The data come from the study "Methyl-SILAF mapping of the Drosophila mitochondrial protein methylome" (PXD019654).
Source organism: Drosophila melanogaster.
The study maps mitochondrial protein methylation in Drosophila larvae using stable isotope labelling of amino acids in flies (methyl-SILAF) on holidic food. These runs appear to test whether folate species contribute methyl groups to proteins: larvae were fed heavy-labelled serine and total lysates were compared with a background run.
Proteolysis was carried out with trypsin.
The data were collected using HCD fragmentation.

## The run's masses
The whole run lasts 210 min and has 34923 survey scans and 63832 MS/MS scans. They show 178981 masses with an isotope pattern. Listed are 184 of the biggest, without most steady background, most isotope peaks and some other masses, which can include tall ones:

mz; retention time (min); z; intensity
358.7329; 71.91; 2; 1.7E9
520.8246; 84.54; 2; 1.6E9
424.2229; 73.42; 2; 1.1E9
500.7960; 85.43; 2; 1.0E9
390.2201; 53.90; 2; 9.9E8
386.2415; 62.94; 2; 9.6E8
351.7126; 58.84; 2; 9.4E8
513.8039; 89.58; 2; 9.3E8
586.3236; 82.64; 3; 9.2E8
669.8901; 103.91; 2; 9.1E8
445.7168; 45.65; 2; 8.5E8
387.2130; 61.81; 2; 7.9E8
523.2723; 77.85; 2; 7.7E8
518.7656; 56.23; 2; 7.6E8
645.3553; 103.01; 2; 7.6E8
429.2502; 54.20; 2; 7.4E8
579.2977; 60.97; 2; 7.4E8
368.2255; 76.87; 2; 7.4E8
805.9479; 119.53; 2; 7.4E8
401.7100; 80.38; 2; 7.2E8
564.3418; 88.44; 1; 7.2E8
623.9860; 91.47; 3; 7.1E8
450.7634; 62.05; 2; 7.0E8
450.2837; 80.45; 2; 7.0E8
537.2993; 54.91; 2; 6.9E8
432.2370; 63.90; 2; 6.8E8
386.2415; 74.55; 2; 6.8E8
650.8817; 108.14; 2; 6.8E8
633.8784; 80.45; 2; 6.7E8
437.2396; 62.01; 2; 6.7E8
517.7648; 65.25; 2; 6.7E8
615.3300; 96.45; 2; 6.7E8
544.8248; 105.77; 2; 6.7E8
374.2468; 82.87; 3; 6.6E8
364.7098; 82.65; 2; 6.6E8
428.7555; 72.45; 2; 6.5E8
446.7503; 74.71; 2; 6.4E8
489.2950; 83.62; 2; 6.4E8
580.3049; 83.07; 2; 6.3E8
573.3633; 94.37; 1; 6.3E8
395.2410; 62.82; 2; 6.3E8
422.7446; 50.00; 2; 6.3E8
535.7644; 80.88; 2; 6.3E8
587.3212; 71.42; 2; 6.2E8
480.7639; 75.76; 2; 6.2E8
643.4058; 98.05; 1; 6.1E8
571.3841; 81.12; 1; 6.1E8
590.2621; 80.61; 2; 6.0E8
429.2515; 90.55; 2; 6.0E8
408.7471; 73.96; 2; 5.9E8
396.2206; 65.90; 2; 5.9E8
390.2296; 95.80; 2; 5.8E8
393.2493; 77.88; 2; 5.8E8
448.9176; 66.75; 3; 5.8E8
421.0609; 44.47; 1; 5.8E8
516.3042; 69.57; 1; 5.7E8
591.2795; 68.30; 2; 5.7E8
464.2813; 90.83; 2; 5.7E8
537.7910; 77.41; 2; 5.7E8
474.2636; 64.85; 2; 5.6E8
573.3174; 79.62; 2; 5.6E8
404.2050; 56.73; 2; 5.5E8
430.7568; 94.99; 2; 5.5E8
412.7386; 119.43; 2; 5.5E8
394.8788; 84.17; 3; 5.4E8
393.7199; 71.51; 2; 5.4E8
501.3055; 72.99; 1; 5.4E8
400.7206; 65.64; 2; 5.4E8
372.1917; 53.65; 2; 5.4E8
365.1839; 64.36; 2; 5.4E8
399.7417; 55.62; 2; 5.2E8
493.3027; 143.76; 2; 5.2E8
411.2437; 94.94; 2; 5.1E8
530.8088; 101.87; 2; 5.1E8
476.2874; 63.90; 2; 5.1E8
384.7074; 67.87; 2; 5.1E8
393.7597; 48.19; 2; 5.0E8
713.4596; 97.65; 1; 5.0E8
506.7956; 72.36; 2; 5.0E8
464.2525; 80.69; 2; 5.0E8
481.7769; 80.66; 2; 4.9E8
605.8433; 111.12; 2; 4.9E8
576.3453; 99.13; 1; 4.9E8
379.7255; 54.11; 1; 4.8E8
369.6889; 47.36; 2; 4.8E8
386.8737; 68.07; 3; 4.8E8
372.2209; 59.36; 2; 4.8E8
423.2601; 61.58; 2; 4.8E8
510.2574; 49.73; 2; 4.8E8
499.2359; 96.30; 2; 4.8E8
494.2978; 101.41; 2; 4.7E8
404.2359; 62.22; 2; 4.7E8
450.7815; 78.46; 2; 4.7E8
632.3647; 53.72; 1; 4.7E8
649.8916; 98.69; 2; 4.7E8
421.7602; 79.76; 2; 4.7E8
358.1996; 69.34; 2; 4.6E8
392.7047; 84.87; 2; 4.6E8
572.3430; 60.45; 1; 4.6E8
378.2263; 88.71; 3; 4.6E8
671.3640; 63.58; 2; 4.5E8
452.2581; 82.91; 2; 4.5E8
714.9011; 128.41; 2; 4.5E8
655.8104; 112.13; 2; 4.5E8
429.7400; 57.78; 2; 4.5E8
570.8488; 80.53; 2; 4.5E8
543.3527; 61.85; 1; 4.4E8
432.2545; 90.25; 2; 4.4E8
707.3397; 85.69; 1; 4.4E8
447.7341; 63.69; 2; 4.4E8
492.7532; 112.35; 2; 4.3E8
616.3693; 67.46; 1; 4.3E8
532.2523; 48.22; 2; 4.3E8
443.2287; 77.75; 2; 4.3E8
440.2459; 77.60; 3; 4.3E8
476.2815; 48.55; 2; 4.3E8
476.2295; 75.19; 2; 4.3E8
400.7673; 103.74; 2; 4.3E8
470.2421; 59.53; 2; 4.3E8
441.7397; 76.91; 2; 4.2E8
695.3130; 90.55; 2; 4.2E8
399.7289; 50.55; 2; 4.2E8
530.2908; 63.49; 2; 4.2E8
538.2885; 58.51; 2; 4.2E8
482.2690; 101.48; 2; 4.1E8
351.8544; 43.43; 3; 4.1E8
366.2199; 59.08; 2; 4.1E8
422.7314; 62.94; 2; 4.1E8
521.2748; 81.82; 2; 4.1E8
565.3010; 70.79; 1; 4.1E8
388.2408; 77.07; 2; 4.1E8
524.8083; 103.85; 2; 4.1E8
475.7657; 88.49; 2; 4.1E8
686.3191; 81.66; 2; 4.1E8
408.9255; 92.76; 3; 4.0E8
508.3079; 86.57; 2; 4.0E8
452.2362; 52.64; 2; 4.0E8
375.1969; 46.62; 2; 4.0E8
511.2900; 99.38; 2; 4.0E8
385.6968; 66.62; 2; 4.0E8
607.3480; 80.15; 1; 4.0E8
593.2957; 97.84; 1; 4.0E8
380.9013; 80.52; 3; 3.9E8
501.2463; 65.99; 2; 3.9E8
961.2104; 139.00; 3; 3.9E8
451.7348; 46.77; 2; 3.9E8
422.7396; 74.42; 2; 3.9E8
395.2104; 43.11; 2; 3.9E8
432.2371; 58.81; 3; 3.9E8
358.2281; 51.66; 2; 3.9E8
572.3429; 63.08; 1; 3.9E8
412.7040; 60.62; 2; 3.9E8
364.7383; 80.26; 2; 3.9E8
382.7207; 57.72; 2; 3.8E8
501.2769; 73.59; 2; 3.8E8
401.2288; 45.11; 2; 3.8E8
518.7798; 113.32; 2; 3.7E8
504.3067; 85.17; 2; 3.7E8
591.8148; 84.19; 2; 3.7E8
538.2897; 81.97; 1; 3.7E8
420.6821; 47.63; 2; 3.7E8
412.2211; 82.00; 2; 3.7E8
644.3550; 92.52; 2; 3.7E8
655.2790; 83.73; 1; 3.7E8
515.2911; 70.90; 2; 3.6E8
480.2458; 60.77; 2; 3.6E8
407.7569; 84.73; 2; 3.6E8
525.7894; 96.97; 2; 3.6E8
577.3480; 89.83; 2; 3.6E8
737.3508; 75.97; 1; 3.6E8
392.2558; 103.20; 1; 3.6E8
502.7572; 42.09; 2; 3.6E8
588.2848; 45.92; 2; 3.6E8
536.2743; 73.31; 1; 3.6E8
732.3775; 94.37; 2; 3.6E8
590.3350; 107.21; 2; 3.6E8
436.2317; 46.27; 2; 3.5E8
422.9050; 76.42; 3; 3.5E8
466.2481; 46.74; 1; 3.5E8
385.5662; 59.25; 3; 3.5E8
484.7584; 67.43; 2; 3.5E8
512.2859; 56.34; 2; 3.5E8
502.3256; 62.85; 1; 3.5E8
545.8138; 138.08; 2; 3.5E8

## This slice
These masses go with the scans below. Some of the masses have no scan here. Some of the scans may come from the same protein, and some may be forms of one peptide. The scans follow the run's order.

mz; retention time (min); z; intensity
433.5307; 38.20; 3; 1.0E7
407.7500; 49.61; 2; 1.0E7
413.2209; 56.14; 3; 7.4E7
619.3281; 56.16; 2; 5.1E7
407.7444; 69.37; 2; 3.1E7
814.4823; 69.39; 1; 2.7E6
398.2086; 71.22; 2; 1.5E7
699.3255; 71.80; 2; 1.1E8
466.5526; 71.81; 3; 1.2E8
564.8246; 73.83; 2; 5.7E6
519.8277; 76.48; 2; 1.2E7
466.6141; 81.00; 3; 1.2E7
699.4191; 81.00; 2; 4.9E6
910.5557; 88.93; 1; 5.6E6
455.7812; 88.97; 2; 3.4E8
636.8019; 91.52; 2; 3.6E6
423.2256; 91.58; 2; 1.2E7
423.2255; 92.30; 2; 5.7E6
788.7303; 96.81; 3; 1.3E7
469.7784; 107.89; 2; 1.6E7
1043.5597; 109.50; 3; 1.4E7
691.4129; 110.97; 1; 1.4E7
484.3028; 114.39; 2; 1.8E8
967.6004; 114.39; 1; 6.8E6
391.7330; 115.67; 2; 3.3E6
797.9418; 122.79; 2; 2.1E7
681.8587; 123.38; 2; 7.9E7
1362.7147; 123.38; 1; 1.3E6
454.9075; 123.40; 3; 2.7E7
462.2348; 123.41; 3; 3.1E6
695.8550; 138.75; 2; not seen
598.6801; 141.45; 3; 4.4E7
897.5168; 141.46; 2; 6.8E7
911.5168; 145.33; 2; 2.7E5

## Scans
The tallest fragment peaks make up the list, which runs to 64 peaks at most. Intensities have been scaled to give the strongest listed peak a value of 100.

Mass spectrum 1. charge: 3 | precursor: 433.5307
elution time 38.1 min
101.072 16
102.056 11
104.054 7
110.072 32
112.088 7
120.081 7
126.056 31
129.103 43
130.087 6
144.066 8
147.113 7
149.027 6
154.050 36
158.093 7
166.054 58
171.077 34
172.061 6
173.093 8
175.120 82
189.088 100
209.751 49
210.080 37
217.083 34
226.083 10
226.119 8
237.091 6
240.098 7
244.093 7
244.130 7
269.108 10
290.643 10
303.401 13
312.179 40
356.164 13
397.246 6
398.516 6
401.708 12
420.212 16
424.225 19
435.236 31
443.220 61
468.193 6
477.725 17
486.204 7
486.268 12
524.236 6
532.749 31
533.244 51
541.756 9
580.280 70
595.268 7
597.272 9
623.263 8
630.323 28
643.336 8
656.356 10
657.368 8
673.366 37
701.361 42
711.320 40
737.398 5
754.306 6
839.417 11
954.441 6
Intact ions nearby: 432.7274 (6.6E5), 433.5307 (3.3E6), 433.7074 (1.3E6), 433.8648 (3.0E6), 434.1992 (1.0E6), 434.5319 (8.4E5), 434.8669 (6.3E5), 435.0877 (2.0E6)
Interpreted peaks:
y1 175.120
y2 312.179
y3 443.220
y4 580.280
y4(2+) 290.643
y5 711.320
y5(2+) 356.164
y6 839.417
y6(2+) 420.212
y7 954.441
y7(2+) 477.725
y8(2+) 541.756
b2 217.083
y1-NH3 158.093
y8-H2O(2+) 532.749
y8-NH3(2+) 533.244
y9-H2O(2+) 597.272
a2 189.088
internal QD 244.093
internal DK 244.130
internal MH 269.108
imm. Q 101.072
imm. E 102.056
imm. M 104.054
imm. H 110.072
imm. R-NH3 112.088
Candidate sequences:
* SEQDKMHMHR, probability 99%

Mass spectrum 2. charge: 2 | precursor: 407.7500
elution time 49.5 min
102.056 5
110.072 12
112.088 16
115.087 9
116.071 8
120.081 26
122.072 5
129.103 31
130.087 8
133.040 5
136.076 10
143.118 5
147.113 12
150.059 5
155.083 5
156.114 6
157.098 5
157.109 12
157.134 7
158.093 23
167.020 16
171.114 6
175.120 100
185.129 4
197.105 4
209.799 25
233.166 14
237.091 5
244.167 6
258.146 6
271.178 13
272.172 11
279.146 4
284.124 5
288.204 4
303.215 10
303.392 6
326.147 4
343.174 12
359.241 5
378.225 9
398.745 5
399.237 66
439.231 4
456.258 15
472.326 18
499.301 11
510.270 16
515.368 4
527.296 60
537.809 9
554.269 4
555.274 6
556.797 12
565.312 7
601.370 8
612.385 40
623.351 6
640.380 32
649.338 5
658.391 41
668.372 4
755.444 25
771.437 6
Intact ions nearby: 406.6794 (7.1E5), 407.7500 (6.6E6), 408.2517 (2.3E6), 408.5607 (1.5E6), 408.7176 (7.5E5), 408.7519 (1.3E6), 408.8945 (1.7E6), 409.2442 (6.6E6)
Interpreted peaks:
y1 175.120
y2 288.204
y3 359.241
y4 472.326
y5 601.370
y6 658.391
b3 343.174
b4 456.258
b5 527.296
b6 640.380
y1-H2O 157.109
y1-NH3 158.093
y2-NH3 271.178
b2-NH3 197.105
b3-NH3 326.147
b4-NH3 439.231
b5-NH3 510.270
b6-NH3 623.351
a5 499.301
a6 612.385
prec-H2O(2+) 398.745
prec-NH3(2+) 399.237
internal IA-CO 157.134
internal IA 185.129
imm. E 102.056
imm. R-NH3 112.088
Candidate sequences:
* RGEIAIR, probability 99%

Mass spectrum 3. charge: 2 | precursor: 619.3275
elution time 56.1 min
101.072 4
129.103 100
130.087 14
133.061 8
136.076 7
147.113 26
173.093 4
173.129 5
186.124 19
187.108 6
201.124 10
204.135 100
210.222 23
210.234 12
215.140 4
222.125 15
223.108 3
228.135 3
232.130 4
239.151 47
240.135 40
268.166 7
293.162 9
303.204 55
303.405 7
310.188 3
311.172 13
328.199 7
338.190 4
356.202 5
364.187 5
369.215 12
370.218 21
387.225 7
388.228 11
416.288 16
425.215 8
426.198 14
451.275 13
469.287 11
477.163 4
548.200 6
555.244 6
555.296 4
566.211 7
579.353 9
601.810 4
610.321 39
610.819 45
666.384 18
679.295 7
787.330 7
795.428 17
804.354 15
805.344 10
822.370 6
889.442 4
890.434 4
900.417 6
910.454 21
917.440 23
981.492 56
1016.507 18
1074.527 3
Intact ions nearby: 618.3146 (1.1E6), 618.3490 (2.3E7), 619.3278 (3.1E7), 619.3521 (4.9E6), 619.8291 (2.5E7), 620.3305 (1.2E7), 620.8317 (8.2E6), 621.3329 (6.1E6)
Interpreted peaks:
y1 147.113
y2 204.135
y3 303.204
y4 416.288
y5 579.353
y6 666.384
y7 795.428
y8 910.454
y9 981.492
y10(2+) 555.296
b3 328.199
b7 822.370
y1-H2O 129.103
y1-NH3 130.087
y2-H2O 186.124
y2-NH3 187.108
b2-H2O 239.151
b2-NH3 240.135
b3-H2O 310.188
b3-NH3 311.172
b4-H2O 425.215
b4-NH3 426.198
b5-NH3 555.244
b7-H2O 804.354
b7-NH3 805.344
b8-H2O 917.440
b9-H2O 1016.507
a1 101.072
prec-H2O(2+) 610.321
prec-NH3(2+) 610.819
internal SYI 364.187
imm. Y 136.076
Candidate sequences:
* QKADESYIVGK, probability 99%

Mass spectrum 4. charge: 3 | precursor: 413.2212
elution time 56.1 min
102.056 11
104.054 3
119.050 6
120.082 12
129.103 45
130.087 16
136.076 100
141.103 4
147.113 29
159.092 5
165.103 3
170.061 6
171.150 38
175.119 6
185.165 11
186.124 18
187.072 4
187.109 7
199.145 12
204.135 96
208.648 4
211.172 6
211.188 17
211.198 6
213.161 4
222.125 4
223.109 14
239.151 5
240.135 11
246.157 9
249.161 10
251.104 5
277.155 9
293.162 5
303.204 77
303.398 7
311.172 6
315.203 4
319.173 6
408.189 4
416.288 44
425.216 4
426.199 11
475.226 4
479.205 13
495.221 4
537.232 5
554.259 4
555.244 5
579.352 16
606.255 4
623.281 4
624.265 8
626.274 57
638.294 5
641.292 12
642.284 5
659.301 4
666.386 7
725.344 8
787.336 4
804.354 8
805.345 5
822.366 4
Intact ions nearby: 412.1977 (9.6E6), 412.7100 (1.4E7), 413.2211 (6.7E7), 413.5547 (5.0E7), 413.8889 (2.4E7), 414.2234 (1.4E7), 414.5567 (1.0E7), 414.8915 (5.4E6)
Same neutral mass as scan 3, at another charge and at about the same time. The peaks in common include that scan's b7, y1, y2, y3, y4, y5 and y6.
Interpreted peaks:
y1 147.113
y2 204.135
y3 303.204
y4 416.288
y4(2+) 208.648
y5 579.352
y6 666.386
b6 659.301
b7 822.366
y1-H2O 129.103
y1-NH3 130.087
y2-H2O 186.124
y2-NH3 187.109
b2-H2O 239.151
b2-NH3 240.135
b3-NH3 311.172
b4-H2O 425.216
b4-NH3 426.199
b5-H2O 554.259
b5-NH3 555.244
b6-H2O 641.292
b7-H2O 804.354
b7-NH3 805.345
internal IV-CO 185.165
internal AD 187.072
internal IV 213.161
internal SY-CO 223.109
internal YI-CO 249.161
internal SY 251.104
internal YI 277.155
imm. E 102.056
imm. Y 136.076
Candidate sequences:
* QKADESYIVGK, probability 99%

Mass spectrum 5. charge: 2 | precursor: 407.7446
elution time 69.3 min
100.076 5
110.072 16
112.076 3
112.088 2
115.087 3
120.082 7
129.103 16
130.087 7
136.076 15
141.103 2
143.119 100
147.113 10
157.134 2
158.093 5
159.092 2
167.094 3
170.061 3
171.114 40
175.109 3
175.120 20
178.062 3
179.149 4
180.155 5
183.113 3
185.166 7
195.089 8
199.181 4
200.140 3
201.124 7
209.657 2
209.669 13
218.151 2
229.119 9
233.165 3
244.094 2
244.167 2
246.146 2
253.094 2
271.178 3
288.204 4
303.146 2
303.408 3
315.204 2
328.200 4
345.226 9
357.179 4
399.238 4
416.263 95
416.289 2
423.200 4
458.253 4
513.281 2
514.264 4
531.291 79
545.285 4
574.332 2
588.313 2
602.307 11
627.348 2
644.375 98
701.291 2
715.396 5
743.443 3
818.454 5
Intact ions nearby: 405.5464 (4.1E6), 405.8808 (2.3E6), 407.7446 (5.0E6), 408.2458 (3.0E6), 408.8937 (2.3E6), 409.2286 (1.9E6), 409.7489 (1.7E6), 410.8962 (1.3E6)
Interpreted peaks:
y1 175.120
y2 288.204
y3 345.226
y4 416.263
y5 531.291
y6 644.375
y7 743.443
b2 171.114
y1-NH3 158.093
y2-NH3 271.178
y3-NH3 328.200
y4-NH3 399.238
y5-H2O 513.281
y5-NH3 514.264
y6-NH3 627.348
a2 143.119
internal ID-CO 201.124
internal ID 229.119
internal DAG 244.094
internal IDAG 357.179
imm. R-NH3 112.088
Candidate sequences:
* AVIDAGLR, probability 99%

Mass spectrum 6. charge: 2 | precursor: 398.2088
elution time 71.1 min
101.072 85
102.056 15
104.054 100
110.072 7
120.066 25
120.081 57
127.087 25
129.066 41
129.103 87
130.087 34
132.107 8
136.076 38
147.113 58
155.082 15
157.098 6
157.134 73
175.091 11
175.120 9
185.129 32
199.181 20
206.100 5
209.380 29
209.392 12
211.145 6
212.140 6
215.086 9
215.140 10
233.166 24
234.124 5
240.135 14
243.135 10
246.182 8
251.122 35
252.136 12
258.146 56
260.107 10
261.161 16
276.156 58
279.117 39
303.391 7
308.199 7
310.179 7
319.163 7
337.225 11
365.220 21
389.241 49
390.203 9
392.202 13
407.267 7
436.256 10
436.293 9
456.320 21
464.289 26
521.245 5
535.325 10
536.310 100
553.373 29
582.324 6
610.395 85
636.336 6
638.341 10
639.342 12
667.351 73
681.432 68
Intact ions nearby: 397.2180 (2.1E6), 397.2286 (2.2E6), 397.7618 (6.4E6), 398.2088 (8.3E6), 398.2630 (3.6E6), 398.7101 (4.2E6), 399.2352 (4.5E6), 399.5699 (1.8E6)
Interpreted peaks:
y1 147.113
y2 276.156
y3 389.241
y4 536.310
y5 667.351
b2 129.066
b3 260.107
y1-H2O 129.103
y1-NH3 130.087
y2-H2O 258.146
a2 101.072
internal IE-CO 215.140
internal FI-CO 233.166
internal IE 243.135
internal MF-CO 251.122
internal FI 261.161
internal MF 279.117
internal FIE 390.203
internal MFI 392.202
internal MFIE 521.245
imm. E 102.056
imm. M 104.054
imm. F 120.081
Candidate sequences:
* GAMFIEK, probability 98%

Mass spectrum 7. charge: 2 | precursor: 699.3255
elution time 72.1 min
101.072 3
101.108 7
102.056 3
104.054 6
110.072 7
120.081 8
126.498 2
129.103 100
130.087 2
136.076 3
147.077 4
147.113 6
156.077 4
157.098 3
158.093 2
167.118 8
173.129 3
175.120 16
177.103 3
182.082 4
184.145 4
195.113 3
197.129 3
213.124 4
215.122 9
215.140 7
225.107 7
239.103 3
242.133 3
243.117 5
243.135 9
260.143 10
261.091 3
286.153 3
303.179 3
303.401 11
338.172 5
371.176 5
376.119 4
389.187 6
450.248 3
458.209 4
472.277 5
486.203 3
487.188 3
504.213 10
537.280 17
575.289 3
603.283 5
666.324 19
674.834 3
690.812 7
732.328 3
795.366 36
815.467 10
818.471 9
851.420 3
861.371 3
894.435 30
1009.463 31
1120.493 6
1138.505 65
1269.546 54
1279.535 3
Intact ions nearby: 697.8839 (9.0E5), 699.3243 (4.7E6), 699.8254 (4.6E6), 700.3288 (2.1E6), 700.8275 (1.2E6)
Interpreted peaks:
y1 175.120
y2 303.179
y3 450.248
y4 537.280
y5 666.324
y6 795.366
y7 894.435
y8 1009.463
y9 1138.505
y10 1269.546
b2 260.143
b3 389.187
b4 504.213
b5 603.283
b6 732.328
b7 861.371
y1-NH3 158.093
y2-NH3 286.153
y9-H2O 1120.493
b2-H2O 242.133
b2-NH3 243.117
b3-H2O 371.176
b4-H2O 486.203
b4-NH3 487.188
a1 101.108
a5 575.289
prec-NH3(2+) 690.812
internal ME 261.091
internal MED 376.119
imm. Q 101.072
imm. E 102.056
imm. M 104.054
imm. F 120.081
Candidate sequences:
* KMEDVEESFQR, probability 99%

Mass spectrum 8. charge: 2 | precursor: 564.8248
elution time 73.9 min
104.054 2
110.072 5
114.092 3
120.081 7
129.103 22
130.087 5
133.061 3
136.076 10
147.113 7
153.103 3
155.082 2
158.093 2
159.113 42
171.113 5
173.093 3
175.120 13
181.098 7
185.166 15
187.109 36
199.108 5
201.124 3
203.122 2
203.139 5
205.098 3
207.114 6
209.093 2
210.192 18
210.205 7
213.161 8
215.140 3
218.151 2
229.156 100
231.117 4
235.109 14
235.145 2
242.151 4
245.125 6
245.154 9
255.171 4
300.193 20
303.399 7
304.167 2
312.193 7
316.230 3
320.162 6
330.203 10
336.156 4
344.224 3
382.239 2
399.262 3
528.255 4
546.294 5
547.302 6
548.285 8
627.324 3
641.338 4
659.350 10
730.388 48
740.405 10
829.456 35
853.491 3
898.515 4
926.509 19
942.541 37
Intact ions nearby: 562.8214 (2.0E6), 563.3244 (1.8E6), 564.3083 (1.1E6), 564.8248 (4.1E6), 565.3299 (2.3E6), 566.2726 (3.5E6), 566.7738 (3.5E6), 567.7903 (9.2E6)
Interpreted peaks:
y2 203.139
y6 659.350
y7 730.388
y8 829.456
y9 942.541
b2 187.109
b3 300.193
b4 399.262
b9 926.509
y6-H2O 641.338
a2 159.113
a9 898.515
Candidate sequences:
* SVLVANRGEIA, probability 99%

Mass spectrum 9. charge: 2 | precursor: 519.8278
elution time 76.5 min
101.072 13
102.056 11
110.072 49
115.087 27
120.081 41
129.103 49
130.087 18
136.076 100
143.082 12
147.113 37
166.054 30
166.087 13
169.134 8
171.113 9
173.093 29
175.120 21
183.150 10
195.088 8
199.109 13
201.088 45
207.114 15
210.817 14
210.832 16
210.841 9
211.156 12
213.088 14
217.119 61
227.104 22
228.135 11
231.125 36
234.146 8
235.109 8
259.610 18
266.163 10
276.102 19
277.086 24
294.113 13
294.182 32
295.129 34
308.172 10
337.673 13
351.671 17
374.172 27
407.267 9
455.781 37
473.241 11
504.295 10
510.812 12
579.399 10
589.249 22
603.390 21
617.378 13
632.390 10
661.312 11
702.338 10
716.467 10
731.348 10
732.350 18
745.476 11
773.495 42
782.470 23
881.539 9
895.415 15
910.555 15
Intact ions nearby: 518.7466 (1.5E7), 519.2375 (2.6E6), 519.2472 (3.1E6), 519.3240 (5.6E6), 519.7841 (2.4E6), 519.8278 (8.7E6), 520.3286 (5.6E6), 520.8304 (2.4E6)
Interpreted peaks:
y1 147.113
y2 294.182
y3 407.267
y5 603.390
y6 716.467
y7 773.495
y8 910.555
y8(2+) 455.781
b2 266.163
b6 632.390
b7 745.476
y1-H2O 129.103
y1-NH3 130.087
internal HGL 308.172
imm. H 110.072
imm. F 120.081
Candidate sequences:
* KHGLPVIFK, probability 99%

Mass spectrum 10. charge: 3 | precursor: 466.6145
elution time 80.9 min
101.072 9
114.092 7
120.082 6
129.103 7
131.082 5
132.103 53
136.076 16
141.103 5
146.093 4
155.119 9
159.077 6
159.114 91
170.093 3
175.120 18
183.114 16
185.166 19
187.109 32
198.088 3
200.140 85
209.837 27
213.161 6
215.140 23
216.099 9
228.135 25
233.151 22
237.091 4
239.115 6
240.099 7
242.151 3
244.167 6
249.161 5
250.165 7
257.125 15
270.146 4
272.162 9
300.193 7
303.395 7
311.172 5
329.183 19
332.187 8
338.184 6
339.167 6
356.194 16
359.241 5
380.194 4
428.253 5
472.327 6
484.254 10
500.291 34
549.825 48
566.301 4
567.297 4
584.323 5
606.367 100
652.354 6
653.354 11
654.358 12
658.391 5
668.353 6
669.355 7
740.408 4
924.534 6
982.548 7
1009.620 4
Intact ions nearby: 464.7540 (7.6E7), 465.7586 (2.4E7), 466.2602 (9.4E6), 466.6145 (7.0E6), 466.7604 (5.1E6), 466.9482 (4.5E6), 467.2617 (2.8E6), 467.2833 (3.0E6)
Against scan 8, the neutral mass is about 269.19 Da heavier. Shared peaks include that scan's b2 and b3. Shifted by that mass: scan 8's y2 to 472.327 (y4 here).
Interpreted peaks:
y1 175.120
y3 359.241
y4 472.327
y6 658.391
y9(2+) 500.291
y10(2+) 549.825
y11(2+) 606.367
b2 187.109
b3 300.193
y9-NH3 982.548
a2 159.114
Candidate sequences:
* SVLVANRGEIAIR, probability 99%

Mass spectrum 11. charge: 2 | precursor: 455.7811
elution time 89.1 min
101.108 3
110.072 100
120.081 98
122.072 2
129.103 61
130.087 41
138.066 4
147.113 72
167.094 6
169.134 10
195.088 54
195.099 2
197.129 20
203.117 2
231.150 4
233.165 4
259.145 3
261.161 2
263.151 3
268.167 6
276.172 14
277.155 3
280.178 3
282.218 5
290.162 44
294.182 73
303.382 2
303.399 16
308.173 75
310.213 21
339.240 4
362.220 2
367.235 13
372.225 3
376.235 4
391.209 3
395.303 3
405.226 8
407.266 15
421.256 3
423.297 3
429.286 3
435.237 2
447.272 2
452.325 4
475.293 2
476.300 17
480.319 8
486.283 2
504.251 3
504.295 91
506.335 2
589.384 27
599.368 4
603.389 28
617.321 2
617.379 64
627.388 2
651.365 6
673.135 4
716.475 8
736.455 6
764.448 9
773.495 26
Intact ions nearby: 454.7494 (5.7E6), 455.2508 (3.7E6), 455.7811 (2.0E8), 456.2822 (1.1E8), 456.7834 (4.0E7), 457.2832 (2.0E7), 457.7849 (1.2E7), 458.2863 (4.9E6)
Relative to scan 9, the neutral mass is about 128.09 Da lighter. Recurring here: scan 9's y1, y2, y3, y5, y6 and y7. Shifted by that mass: scan 9's b6 to 504.295 (b5 here), b7 to 617.379 (b6 here).
Interpreted peaks:
y1 147.113
y2 294.182
y3 407.266
y4 506.335
y5 603.389
y6 716.475
y7 773.495
b2 195.088
b3 308.173
b4 405.226
b4(2+) 203.117
b5 504.295
b6 617.379
b7 764.448
y1-H2O 129.103
y1-NH3 130.087
y2-H2O 276.172
y2-NH3 277.155
b3-H2O 290.162
b5-H2O 486.283
b6-H2O 599.368
a2 167.094
a3 280.178
a5 476.300
a6 589.384
a7 736.455
prec-NH3(2+) 447.272
internal PV-CO 169.134
internal PV 197.129
internal IF-CO 233.165
internal IF 261.161
internal GLP 268.167
internal LPV 310.213
internal GLPV 367.235
internal LPVI 423.297
imm. K 101.108
imm. H 110.072
imm. F 120.081
Candidate sequences:
* HGLPVIFK, probability 99%

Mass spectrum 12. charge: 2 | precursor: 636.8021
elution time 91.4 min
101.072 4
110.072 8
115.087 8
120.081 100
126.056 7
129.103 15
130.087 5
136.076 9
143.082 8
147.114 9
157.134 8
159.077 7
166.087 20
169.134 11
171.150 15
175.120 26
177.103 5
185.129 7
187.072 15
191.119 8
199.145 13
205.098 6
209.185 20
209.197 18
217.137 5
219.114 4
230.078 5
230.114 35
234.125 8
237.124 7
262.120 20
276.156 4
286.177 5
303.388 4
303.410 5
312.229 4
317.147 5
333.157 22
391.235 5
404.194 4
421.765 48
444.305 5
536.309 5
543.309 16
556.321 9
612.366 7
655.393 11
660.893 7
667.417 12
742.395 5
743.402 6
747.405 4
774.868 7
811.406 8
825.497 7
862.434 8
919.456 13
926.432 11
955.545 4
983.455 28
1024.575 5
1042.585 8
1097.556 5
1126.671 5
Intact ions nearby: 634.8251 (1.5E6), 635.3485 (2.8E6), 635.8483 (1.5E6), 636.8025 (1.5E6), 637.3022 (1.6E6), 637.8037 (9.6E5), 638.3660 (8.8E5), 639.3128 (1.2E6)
Compared with scan 6, this peptide measures about 477.19 Da heavier. Recurring here: that scan's y1, y2 and y4.
Interpreted peaks:
y1 147.114
y2 276.156
y4 536.309
y7 811.406
y8 926.432
y9 983.455
b2 143.082
y1-H2O 129.103
y1-NH3 130.087
y7-CH4SO 747.405
y8-CH4SO 862.434
y9-CH4SO 919.456
a2 115.087
internal GN[+0.9840]G 230.078
imm. F 120.081
Candidate sequences:
* AAFGN[+0.9840]GAM[+15.9949]FIEK, probability 90%

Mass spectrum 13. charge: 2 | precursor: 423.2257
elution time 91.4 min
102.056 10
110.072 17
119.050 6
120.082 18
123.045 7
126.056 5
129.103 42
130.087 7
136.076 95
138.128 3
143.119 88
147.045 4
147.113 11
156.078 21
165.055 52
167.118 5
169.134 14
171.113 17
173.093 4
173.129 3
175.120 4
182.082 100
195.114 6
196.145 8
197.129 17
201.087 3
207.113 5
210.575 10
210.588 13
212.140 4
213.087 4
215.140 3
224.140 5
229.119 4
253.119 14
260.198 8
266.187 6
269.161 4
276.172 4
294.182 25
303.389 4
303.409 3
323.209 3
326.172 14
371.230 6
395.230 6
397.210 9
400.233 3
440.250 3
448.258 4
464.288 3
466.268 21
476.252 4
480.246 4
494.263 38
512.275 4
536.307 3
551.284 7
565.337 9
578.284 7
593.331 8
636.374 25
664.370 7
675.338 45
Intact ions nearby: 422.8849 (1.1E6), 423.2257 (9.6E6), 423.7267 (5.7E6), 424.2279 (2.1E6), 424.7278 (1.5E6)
Interpreted peaks:
y1 182.082
y2 253.119
y5 578.284
y6 675.338
b2 171.113
b5 464.288
b6 593.331
b7 664.370
a2 143.119
a6 565.337
a7 636.374
internal PP-CO 167.118
internal PV-CO 169.134
internal EA-CO 173.093
internal PP 195.114
internal PV 197.129
internal EA 201.087
internal VE 229.119
internal PPV 294.182
internal PVE 326.172
internal PVEA 397.210
internal PPVEA 494.263
imm. E 102.056
imm. Y 136.076
Candidate sequences:
* GLPPVEAY, probability 95%

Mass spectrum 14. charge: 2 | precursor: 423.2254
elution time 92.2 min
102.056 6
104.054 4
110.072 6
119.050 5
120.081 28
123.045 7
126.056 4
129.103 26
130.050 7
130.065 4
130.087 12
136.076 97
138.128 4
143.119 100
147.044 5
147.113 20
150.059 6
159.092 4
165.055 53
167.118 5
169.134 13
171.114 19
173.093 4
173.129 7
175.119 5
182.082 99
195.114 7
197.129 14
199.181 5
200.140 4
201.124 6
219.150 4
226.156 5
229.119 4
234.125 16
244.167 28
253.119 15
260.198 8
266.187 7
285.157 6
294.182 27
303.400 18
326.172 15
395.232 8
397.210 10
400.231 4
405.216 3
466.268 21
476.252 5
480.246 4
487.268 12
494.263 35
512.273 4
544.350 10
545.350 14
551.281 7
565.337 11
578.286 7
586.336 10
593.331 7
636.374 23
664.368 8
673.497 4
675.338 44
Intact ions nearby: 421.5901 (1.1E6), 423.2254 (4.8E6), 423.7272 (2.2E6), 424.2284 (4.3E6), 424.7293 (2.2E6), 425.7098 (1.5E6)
The same precursor as scan 13. Recurring here: scan 13's b2, b6, b7, y1, y2, y5 and y6.
Interpreted peaks:
y1 182.082
y2 253.119
y5 578.286
y6 675.338
b2 171.114
b6 593.331
b7 664.368
a2 143.119
a6 565.337
a7 636.374
internal PPV 294.182
internal PVE 326.172
internal PVEA 397.210
internal PPVEA 494.263
imm. E 102.056
imm. Y 136.076
Candidate sequences:
* GLPPVEAY, probability 85%
* anything else, probability 15%

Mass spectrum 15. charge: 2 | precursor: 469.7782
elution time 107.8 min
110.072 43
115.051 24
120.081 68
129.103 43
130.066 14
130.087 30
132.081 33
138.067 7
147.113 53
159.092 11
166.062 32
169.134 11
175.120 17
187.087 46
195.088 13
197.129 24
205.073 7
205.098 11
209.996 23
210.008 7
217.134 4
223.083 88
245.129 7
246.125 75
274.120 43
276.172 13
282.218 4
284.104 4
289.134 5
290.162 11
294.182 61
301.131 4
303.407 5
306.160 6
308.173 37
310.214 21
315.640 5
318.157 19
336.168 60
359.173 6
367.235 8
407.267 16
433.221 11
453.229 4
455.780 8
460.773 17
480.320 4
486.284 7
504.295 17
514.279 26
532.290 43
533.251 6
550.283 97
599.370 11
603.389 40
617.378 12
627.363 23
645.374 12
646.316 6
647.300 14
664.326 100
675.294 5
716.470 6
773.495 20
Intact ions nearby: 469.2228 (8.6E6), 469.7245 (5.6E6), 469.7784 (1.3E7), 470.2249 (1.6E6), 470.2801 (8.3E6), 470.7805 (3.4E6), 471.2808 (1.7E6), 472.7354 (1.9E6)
Against scan 11, the neutral mass is about 27.99 Da heavier. The peaks in common include scan 11's y1, y2, y3, y5, y6 and y7. Moved by the same mass: that scan's b2 to 223.083, b3 to 336.168, b4 to 433.221, b5 to 532.290, b6 to 645.374.
Interpreted peaks:
y1 147.113
y2 294.182
y3 407.267
y5 603.389
y6 716.470
y7 773.495
b1 166.062
b2 223.083
b3 336.168
b4 433.221
b5 532.290
b6 645.374
y1-H2O 129.103
y1-NH3 130.087
y2-H2O 276.172
b2-H2O 205.073
b3-H2O 318.157
b5-H2O 514.279
b6-H2O 627.363
a1 138.067
a2 195.088
a3 308.173
a5 504.295
a6 617.378
prec-H2O(2+) 460.773
internal PV-CO 169.134
internal PV 197.129
internal LPV 310.214
internal GLPV 367.235
imm. H 110.072
imm. F 120.081
Candidate sequences:
* [+27.9949]-HGLPVIFK, probability 90%

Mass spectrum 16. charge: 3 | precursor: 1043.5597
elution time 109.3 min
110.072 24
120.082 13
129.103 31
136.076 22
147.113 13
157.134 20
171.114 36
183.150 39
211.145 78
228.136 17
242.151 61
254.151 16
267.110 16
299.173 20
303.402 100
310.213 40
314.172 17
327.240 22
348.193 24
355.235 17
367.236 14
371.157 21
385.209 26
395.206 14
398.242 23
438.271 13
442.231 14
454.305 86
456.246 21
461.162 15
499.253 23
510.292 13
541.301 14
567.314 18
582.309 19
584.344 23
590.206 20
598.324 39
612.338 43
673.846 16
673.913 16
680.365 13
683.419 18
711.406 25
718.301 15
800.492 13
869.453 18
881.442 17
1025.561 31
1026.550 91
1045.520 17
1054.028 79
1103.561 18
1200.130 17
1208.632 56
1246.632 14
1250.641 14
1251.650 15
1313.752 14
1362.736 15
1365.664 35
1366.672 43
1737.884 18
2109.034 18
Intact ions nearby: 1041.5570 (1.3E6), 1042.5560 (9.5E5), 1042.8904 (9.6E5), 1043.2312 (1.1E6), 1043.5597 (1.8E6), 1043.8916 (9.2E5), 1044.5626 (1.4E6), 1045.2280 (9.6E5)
Interpreted peaks:
y1 147.113
y4 582.309
y19(2+) 1054.028
y20(2+) 1103.561
b2 171.114
b3 242.151
b4 355.235
b7 612.338
b8 711.406
y1-H2O 129.103
y19-NH3(2+) 1045.520
a4 327.240
a7 584.344
internal AGV 228.136
internal GVP 254.151
internal VPI 310.213
internal AIE 314.172
internal GVPI 367.236
internal PGTD 371.157
internal AAIE 385.209
imm. F 120.082
Candidate sequences:
* VAAIEAGVPIVPGTDGPVTTKEEALEFC[+57.0215]KK at M+2, probability 90%

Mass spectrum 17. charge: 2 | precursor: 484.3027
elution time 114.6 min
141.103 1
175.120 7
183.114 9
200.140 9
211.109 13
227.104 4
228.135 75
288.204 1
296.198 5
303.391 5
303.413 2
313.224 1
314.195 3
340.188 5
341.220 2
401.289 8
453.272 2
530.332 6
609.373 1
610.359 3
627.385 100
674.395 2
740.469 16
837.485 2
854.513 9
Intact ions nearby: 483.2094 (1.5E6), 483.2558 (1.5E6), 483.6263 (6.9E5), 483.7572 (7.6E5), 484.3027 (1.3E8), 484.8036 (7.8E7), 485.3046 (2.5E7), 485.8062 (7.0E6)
Interpreted peaks:
y1 175.120
y2 288.204
y3 401.289
y4 530.332
y5 627.385
y5(2+) 314.195
y6 740.469
y7 854.513
b2 228.135
b3 341.220
y5-H2O 609.373
y5-NH3 610.359
y7-NH3 837.485
b2-NH3 211.109
a2 200.140
a3 313.224
internal PE 227.104
internal IPE 340.188
internal IPEL 453.272
Candidate sequences:
* LNIPELIR, probability 99%

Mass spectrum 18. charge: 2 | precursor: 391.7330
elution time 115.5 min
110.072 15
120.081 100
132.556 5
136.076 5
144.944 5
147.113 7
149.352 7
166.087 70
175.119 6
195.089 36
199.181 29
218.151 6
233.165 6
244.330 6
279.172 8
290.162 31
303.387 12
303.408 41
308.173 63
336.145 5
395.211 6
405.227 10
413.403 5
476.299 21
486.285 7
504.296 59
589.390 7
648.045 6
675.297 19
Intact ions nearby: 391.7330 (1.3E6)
Against scan 11, the neutral mass is about 128.10 Da lighter. Shared peaks include scan 11's b2, b3, b4 and b5. Shifted by that mass: scan 11's y2 to 166.087 (y1 here), y3 to 279.172 (y2 here).
Interpreted peaks:
y1 166.087
y2 279.172
b2 195.089
b3 308.173
b4 405.227
b5 504.296
b3-H2O 290.162
b5-H2O 486.285
a5 476.299
imm. H 110.072
imm. F 120.081
Candidate sequences:
* HGLPVIF, probability 98%

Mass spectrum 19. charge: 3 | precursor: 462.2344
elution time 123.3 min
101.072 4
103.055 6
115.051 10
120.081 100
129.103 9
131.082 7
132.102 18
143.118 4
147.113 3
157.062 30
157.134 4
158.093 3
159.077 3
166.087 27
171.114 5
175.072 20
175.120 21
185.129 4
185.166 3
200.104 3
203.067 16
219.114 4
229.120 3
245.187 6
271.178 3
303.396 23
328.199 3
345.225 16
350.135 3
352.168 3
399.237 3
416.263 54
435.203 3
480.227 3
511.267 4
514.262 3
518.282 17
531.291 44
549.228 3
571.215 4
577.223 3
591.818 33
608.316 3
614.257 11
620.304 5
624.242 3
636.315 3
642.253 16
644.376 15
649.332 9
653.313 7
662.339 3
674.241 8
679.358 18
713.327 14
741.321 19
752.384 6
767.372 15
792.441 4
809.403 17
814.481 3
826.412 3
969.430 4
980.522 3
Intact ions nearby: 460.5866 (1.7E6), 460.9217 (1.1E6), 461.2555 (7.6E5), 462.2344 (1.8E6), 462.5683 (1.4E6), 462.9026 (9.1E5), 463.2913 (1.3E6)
Interpreted peaks: none
Candidate sequences: no peptide assigned

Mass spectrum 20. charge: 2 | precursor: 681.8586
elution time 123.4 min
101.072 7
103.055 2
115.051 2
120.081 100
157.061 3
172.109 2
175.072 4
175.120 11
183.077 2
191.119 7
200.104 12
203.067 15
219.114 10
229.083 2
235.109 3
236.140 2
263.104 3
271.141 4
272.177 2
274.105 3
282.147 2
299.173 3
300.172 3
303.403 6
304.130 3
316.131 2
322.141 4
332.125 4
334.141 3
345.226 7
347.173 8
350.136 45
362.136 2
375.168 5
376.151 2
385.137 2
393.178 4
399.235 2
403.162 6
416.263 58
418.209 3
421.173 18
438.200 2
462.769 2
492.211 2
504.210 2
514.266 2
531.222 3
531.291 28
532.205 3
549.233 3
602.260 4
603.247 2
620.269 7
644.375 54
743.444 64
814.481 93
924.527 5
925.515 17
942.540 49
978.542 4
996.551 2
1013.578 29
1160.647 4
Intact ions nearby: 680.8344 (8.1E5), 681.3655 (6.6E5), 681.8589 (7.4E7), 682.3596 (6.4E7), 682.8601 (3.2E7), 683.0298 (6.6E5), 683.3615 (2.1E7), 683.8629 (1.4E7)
Against scan 5, this peptide measures about 548.23 Da heavier. The peaks in common include scan 5's y1, y3, y4, y5, y6 and y7.
Interpreted peaks:
y1 175.120
y3 345.226
y4 416.263
y5 531.291
y6 644.375
y7 743.444
y8 814.481
y9 942.540
y10 1013.578
y11 1160.647
b2 203.067
b3 350.136
b4 421.173
b5 549.233
b6 620.269
y4-NH3 399.235
y5-NH3 514.266
y9-H2O 924.527
y9-NH3 925.515
y9-H2O(2+) 462.769
y10-NH3 996.551
b3-H2O 332.125
b4-H2O 403.162
b5-H2O 531.222
b5-NH3 532.205
b6-H2O 602.260
b6-NH3 603.247
a2 175.072
a3 322.141
a4 393.178
internal AQ-CO 172.109
internal FA-CO 191.119
internal AQ 200.104
internal FA 219.114
internal DF-CO 235.109
internal DF 263.104
internal AQA 271.141
internal QAV 299.173
internal DFA 334.141
internal FAQ 347.173
internal FAQA 418.209
imm. Q 101.072
imm. F 120.081
Candidate sequences:
* SDFAQAVIDAGLR, probability 99%

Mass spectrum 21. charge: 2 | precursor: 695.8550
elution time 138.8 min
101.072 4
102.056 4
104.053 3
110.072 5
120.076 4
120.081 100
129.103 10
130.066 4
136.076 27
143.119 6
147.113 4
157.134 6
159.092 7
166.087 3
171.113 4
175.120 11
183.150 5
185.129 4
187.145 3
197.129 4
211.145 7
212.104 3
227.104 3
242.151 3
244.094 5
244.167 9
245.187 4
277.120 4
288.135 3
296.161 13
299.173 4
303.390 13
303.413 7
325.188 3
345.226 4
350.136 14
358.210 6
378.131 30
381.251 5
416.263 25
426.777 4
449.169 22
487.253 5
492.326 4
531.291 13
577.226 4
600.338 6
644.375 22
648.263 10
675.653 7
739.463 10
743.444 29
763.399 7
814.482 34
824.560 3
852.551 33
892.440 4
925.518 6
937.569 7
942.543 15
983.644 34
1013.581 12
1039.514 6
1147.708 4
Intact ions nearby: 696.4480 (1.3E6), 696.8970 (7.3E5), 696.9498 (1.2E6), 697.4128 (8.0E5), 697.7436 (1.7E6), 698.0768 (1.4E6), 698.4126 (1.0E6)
Compared with scan 20, the neutral mass is about 27.99 Da heavier. Shared peaks include that scan's y3, y4, y5, y6, y7, y8, y9 and y10. Moved by the same mass: that scan's b3 to 378.131, b4 to 449.169, b5 to 577.226, b6 to 648.263.
Interpreted peaks:
y1 175.120
y3 345.226
y4 416.263
y5 531.291
y6 644.375
y7 743.444
y8 814.482
y9 942.543
y10 1013.581
b3 378.131
b4 449.169
b5 577.226
b6 648.263
y9-NH3 925.518
a3 350.136
internal AV-CO 143.119
internal AV 171.113
internal AGL 242.151
internal DAG 244.094
internal QAV 299.173
imm. Q 101.072
imm. F 120.081
Candidate sequences:
* [+27.9949]-SDFAQAVIDAGLR, probability 85%
* anything else, probability 15%

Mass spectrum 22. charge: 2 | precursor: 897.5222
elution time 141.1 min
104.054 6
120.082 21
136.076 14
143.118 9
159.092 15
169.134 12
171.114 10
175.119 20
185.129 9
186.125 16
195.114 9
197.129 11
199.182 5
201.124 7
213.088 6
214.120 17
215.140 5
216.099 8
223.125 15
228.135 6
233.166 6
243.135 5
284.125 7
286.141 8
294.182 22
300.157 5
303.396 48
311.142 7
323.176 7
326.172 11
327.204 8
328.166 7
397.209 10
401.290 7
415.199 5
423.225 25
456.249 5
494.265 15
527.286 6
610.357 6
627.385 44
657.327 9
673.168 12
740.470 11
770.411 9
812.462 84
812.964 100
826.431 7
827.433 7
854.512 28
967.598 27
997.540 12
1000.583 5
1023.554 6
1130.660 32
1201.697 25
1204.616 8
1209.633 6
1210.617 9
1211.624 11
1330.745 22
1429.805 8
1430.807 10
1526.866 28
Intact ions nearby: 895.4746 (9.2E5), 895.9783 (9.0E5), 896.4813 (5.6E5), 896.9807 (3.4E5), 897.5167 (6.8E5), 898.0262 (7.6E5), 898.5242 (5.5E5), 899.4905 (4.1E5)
Relative to scan 17, the neutral mass is about 826.44 Da heavier. The peaks in common include that scan's y1, y3, y5, y6 and y7.
Interpreted peaks:
y1 175.119
y3 401.290
y5 627.385
y6 740.470
y7 854.512
y8 967.598
y9 1130.660
y10 1201.697
y11 1330.745
y12 1429.805
y13 1526.866
y14(2+) 812.462
b2 171.114
b8 827.433
y5-NH3 610.357
a2 143.118
internal PPV 294.182
internal VEA 300.157
internal PVE 326.172
internal PVEA 397.209
internal PPVE 423.225
internal PPVEA 494.265
internal PPVEAY 657.327
imm. Y 136.076
y14(2+) isotope 812.964
y12 isotope 1430.807
Candidate sequences:
* GLPPVEAYLNIPELIR, probability 90%

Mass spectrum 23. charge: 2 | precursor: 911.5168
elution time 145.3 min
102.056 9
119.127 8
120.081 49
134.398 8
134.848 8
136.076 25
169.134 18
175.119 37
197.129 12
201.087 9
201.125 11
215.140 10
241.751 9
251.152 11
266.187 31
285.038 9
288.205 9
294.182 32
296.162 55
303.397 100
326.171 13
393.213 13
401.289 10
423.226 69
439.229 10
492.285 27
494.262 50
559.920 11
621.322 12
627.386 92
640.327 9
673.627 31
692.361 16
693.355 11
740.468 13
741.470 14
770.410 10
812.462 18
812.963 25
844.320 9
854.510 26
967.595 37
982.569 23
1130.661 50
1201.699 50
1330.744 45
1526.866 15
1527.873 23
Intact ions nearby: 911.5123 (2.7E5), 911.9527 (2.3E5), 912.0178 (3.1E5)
Relative to scan 22, the neutral mass is about 27.99 Da heavier. The peaks in common include scan 22's y6, y7, y8, y9, y10, y11, y13 and y14(2+).
Interpreted peaks:
y1 175.119
y2 288.205
y3 401.289
y5 627.386
y6 740.468
y7 854.510
y8 967.595
y9 1130.661
y10 1201.699
y11 1330.744
y13 1526.866
y14(2+) 812.462
b3 296.162
b4 393.213
b5 492.285
b6 621.322
b7 692.361
internal PV-CO 169.134
internal PV 197.129
internal EA 201.087
internal PPV 294.182
internal PVE 326.171
internal PPVE 423.226
internal PPVEA 494.262
imm. E 102.056
imm. Y 136.076
y14(2+) isotope 812.963
y13 isotope 1527.873
Candidate sequences:
* [+27.9949]-GLPPVEAYLNIPELIR, probability 90%

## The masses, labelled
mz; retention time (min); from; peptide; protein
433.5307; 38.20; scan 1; SEQDKMHMHR; Pcb
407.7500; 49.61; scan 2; RGEIAIR; Pcb
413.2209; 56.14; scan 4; QKADESYIVGK; Pcb
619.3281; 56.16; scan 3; QKADESYIVGK; Pcb
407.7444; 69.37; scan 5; AVIDAGLR; Pcb
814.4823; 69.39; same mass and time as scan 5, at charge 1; AVIDAGLR; Pcb
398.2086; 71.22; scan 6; GAMFIEK; Pcb
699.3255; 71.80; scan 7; KMEDVEESFQR; Pcb
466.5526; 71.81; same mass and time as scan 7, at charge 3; KMEDVEESFQR; Pcb
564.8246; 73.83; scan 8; SVLVANRGEIA; Pcb
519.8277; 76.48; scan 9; KHGLPVIFK; Pcb
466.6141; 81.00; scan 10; SVLVANRGEIAIR; Pcb
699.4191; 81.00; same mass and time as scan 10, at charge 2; SVLVANRGEIAIR; Pcb
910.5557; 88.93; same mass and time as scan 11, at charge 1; HGLPVIFK; Pcb
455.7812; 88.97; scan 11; HGLPVIFK; Pcb
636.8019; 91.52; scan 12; AAFGN[+0.9840]GAM[+15.9949]FIEK; Pcb
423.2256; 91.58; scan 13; GLPPVEAY; Pcb
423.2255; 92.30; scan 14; GLPPVEAY; Pcb
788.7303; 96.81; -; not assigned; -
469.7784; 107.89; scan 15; [+27.9949]-HGLPVIFK; Pcb
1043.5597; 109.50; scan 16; VAAIEAGVPIVPGTDGPVTTKEEALEFC[+57.0215]KK at M+2; Pcb
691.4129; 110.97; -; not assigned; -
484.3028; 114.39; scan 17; LNIPELIR; Pcb
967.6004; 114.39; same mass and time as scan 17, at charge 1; LNIPELIR; Pcb
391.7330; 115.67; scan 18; HGLPVIF; Pcb
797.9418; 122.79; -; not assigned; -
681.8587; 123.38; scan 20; SDFAQAVIDAGLR; Pcb
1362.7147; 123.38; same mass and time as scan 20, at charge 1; SDFAQAVIDAGLR; Pcb
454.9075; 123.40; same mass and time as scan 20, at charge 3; SDFAQAVIDAGLR; Pcb
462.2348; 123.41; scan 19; not assigned; -
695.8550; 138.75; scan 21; [+27.9949]-SDFAQAVIDAGLR; Pcb
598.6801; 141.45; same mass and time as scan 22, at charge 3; GLPPVEAYLNIPELIR; Pcb
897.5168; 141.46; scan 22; GLPPVEAYLNIPELIR; Pcb
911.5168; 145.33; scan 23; [+27.9949]-GLPPVEAYLNIPELIR; Pcb

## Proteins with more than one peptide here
- Scans 1, 2, 3, 4, 5, 6, 7, 8, 9, 10, 11, 12, 13, 14, 15, 16, 17, 18, 20, 21, 22 and 23: 17 peptides of Pyruvate carboxylase (Pcb, Q0E9E2). These scans cover residues 41-53, 70-106, 127-139, 159-196, 211-221 and 228-239 of its 1197 residues.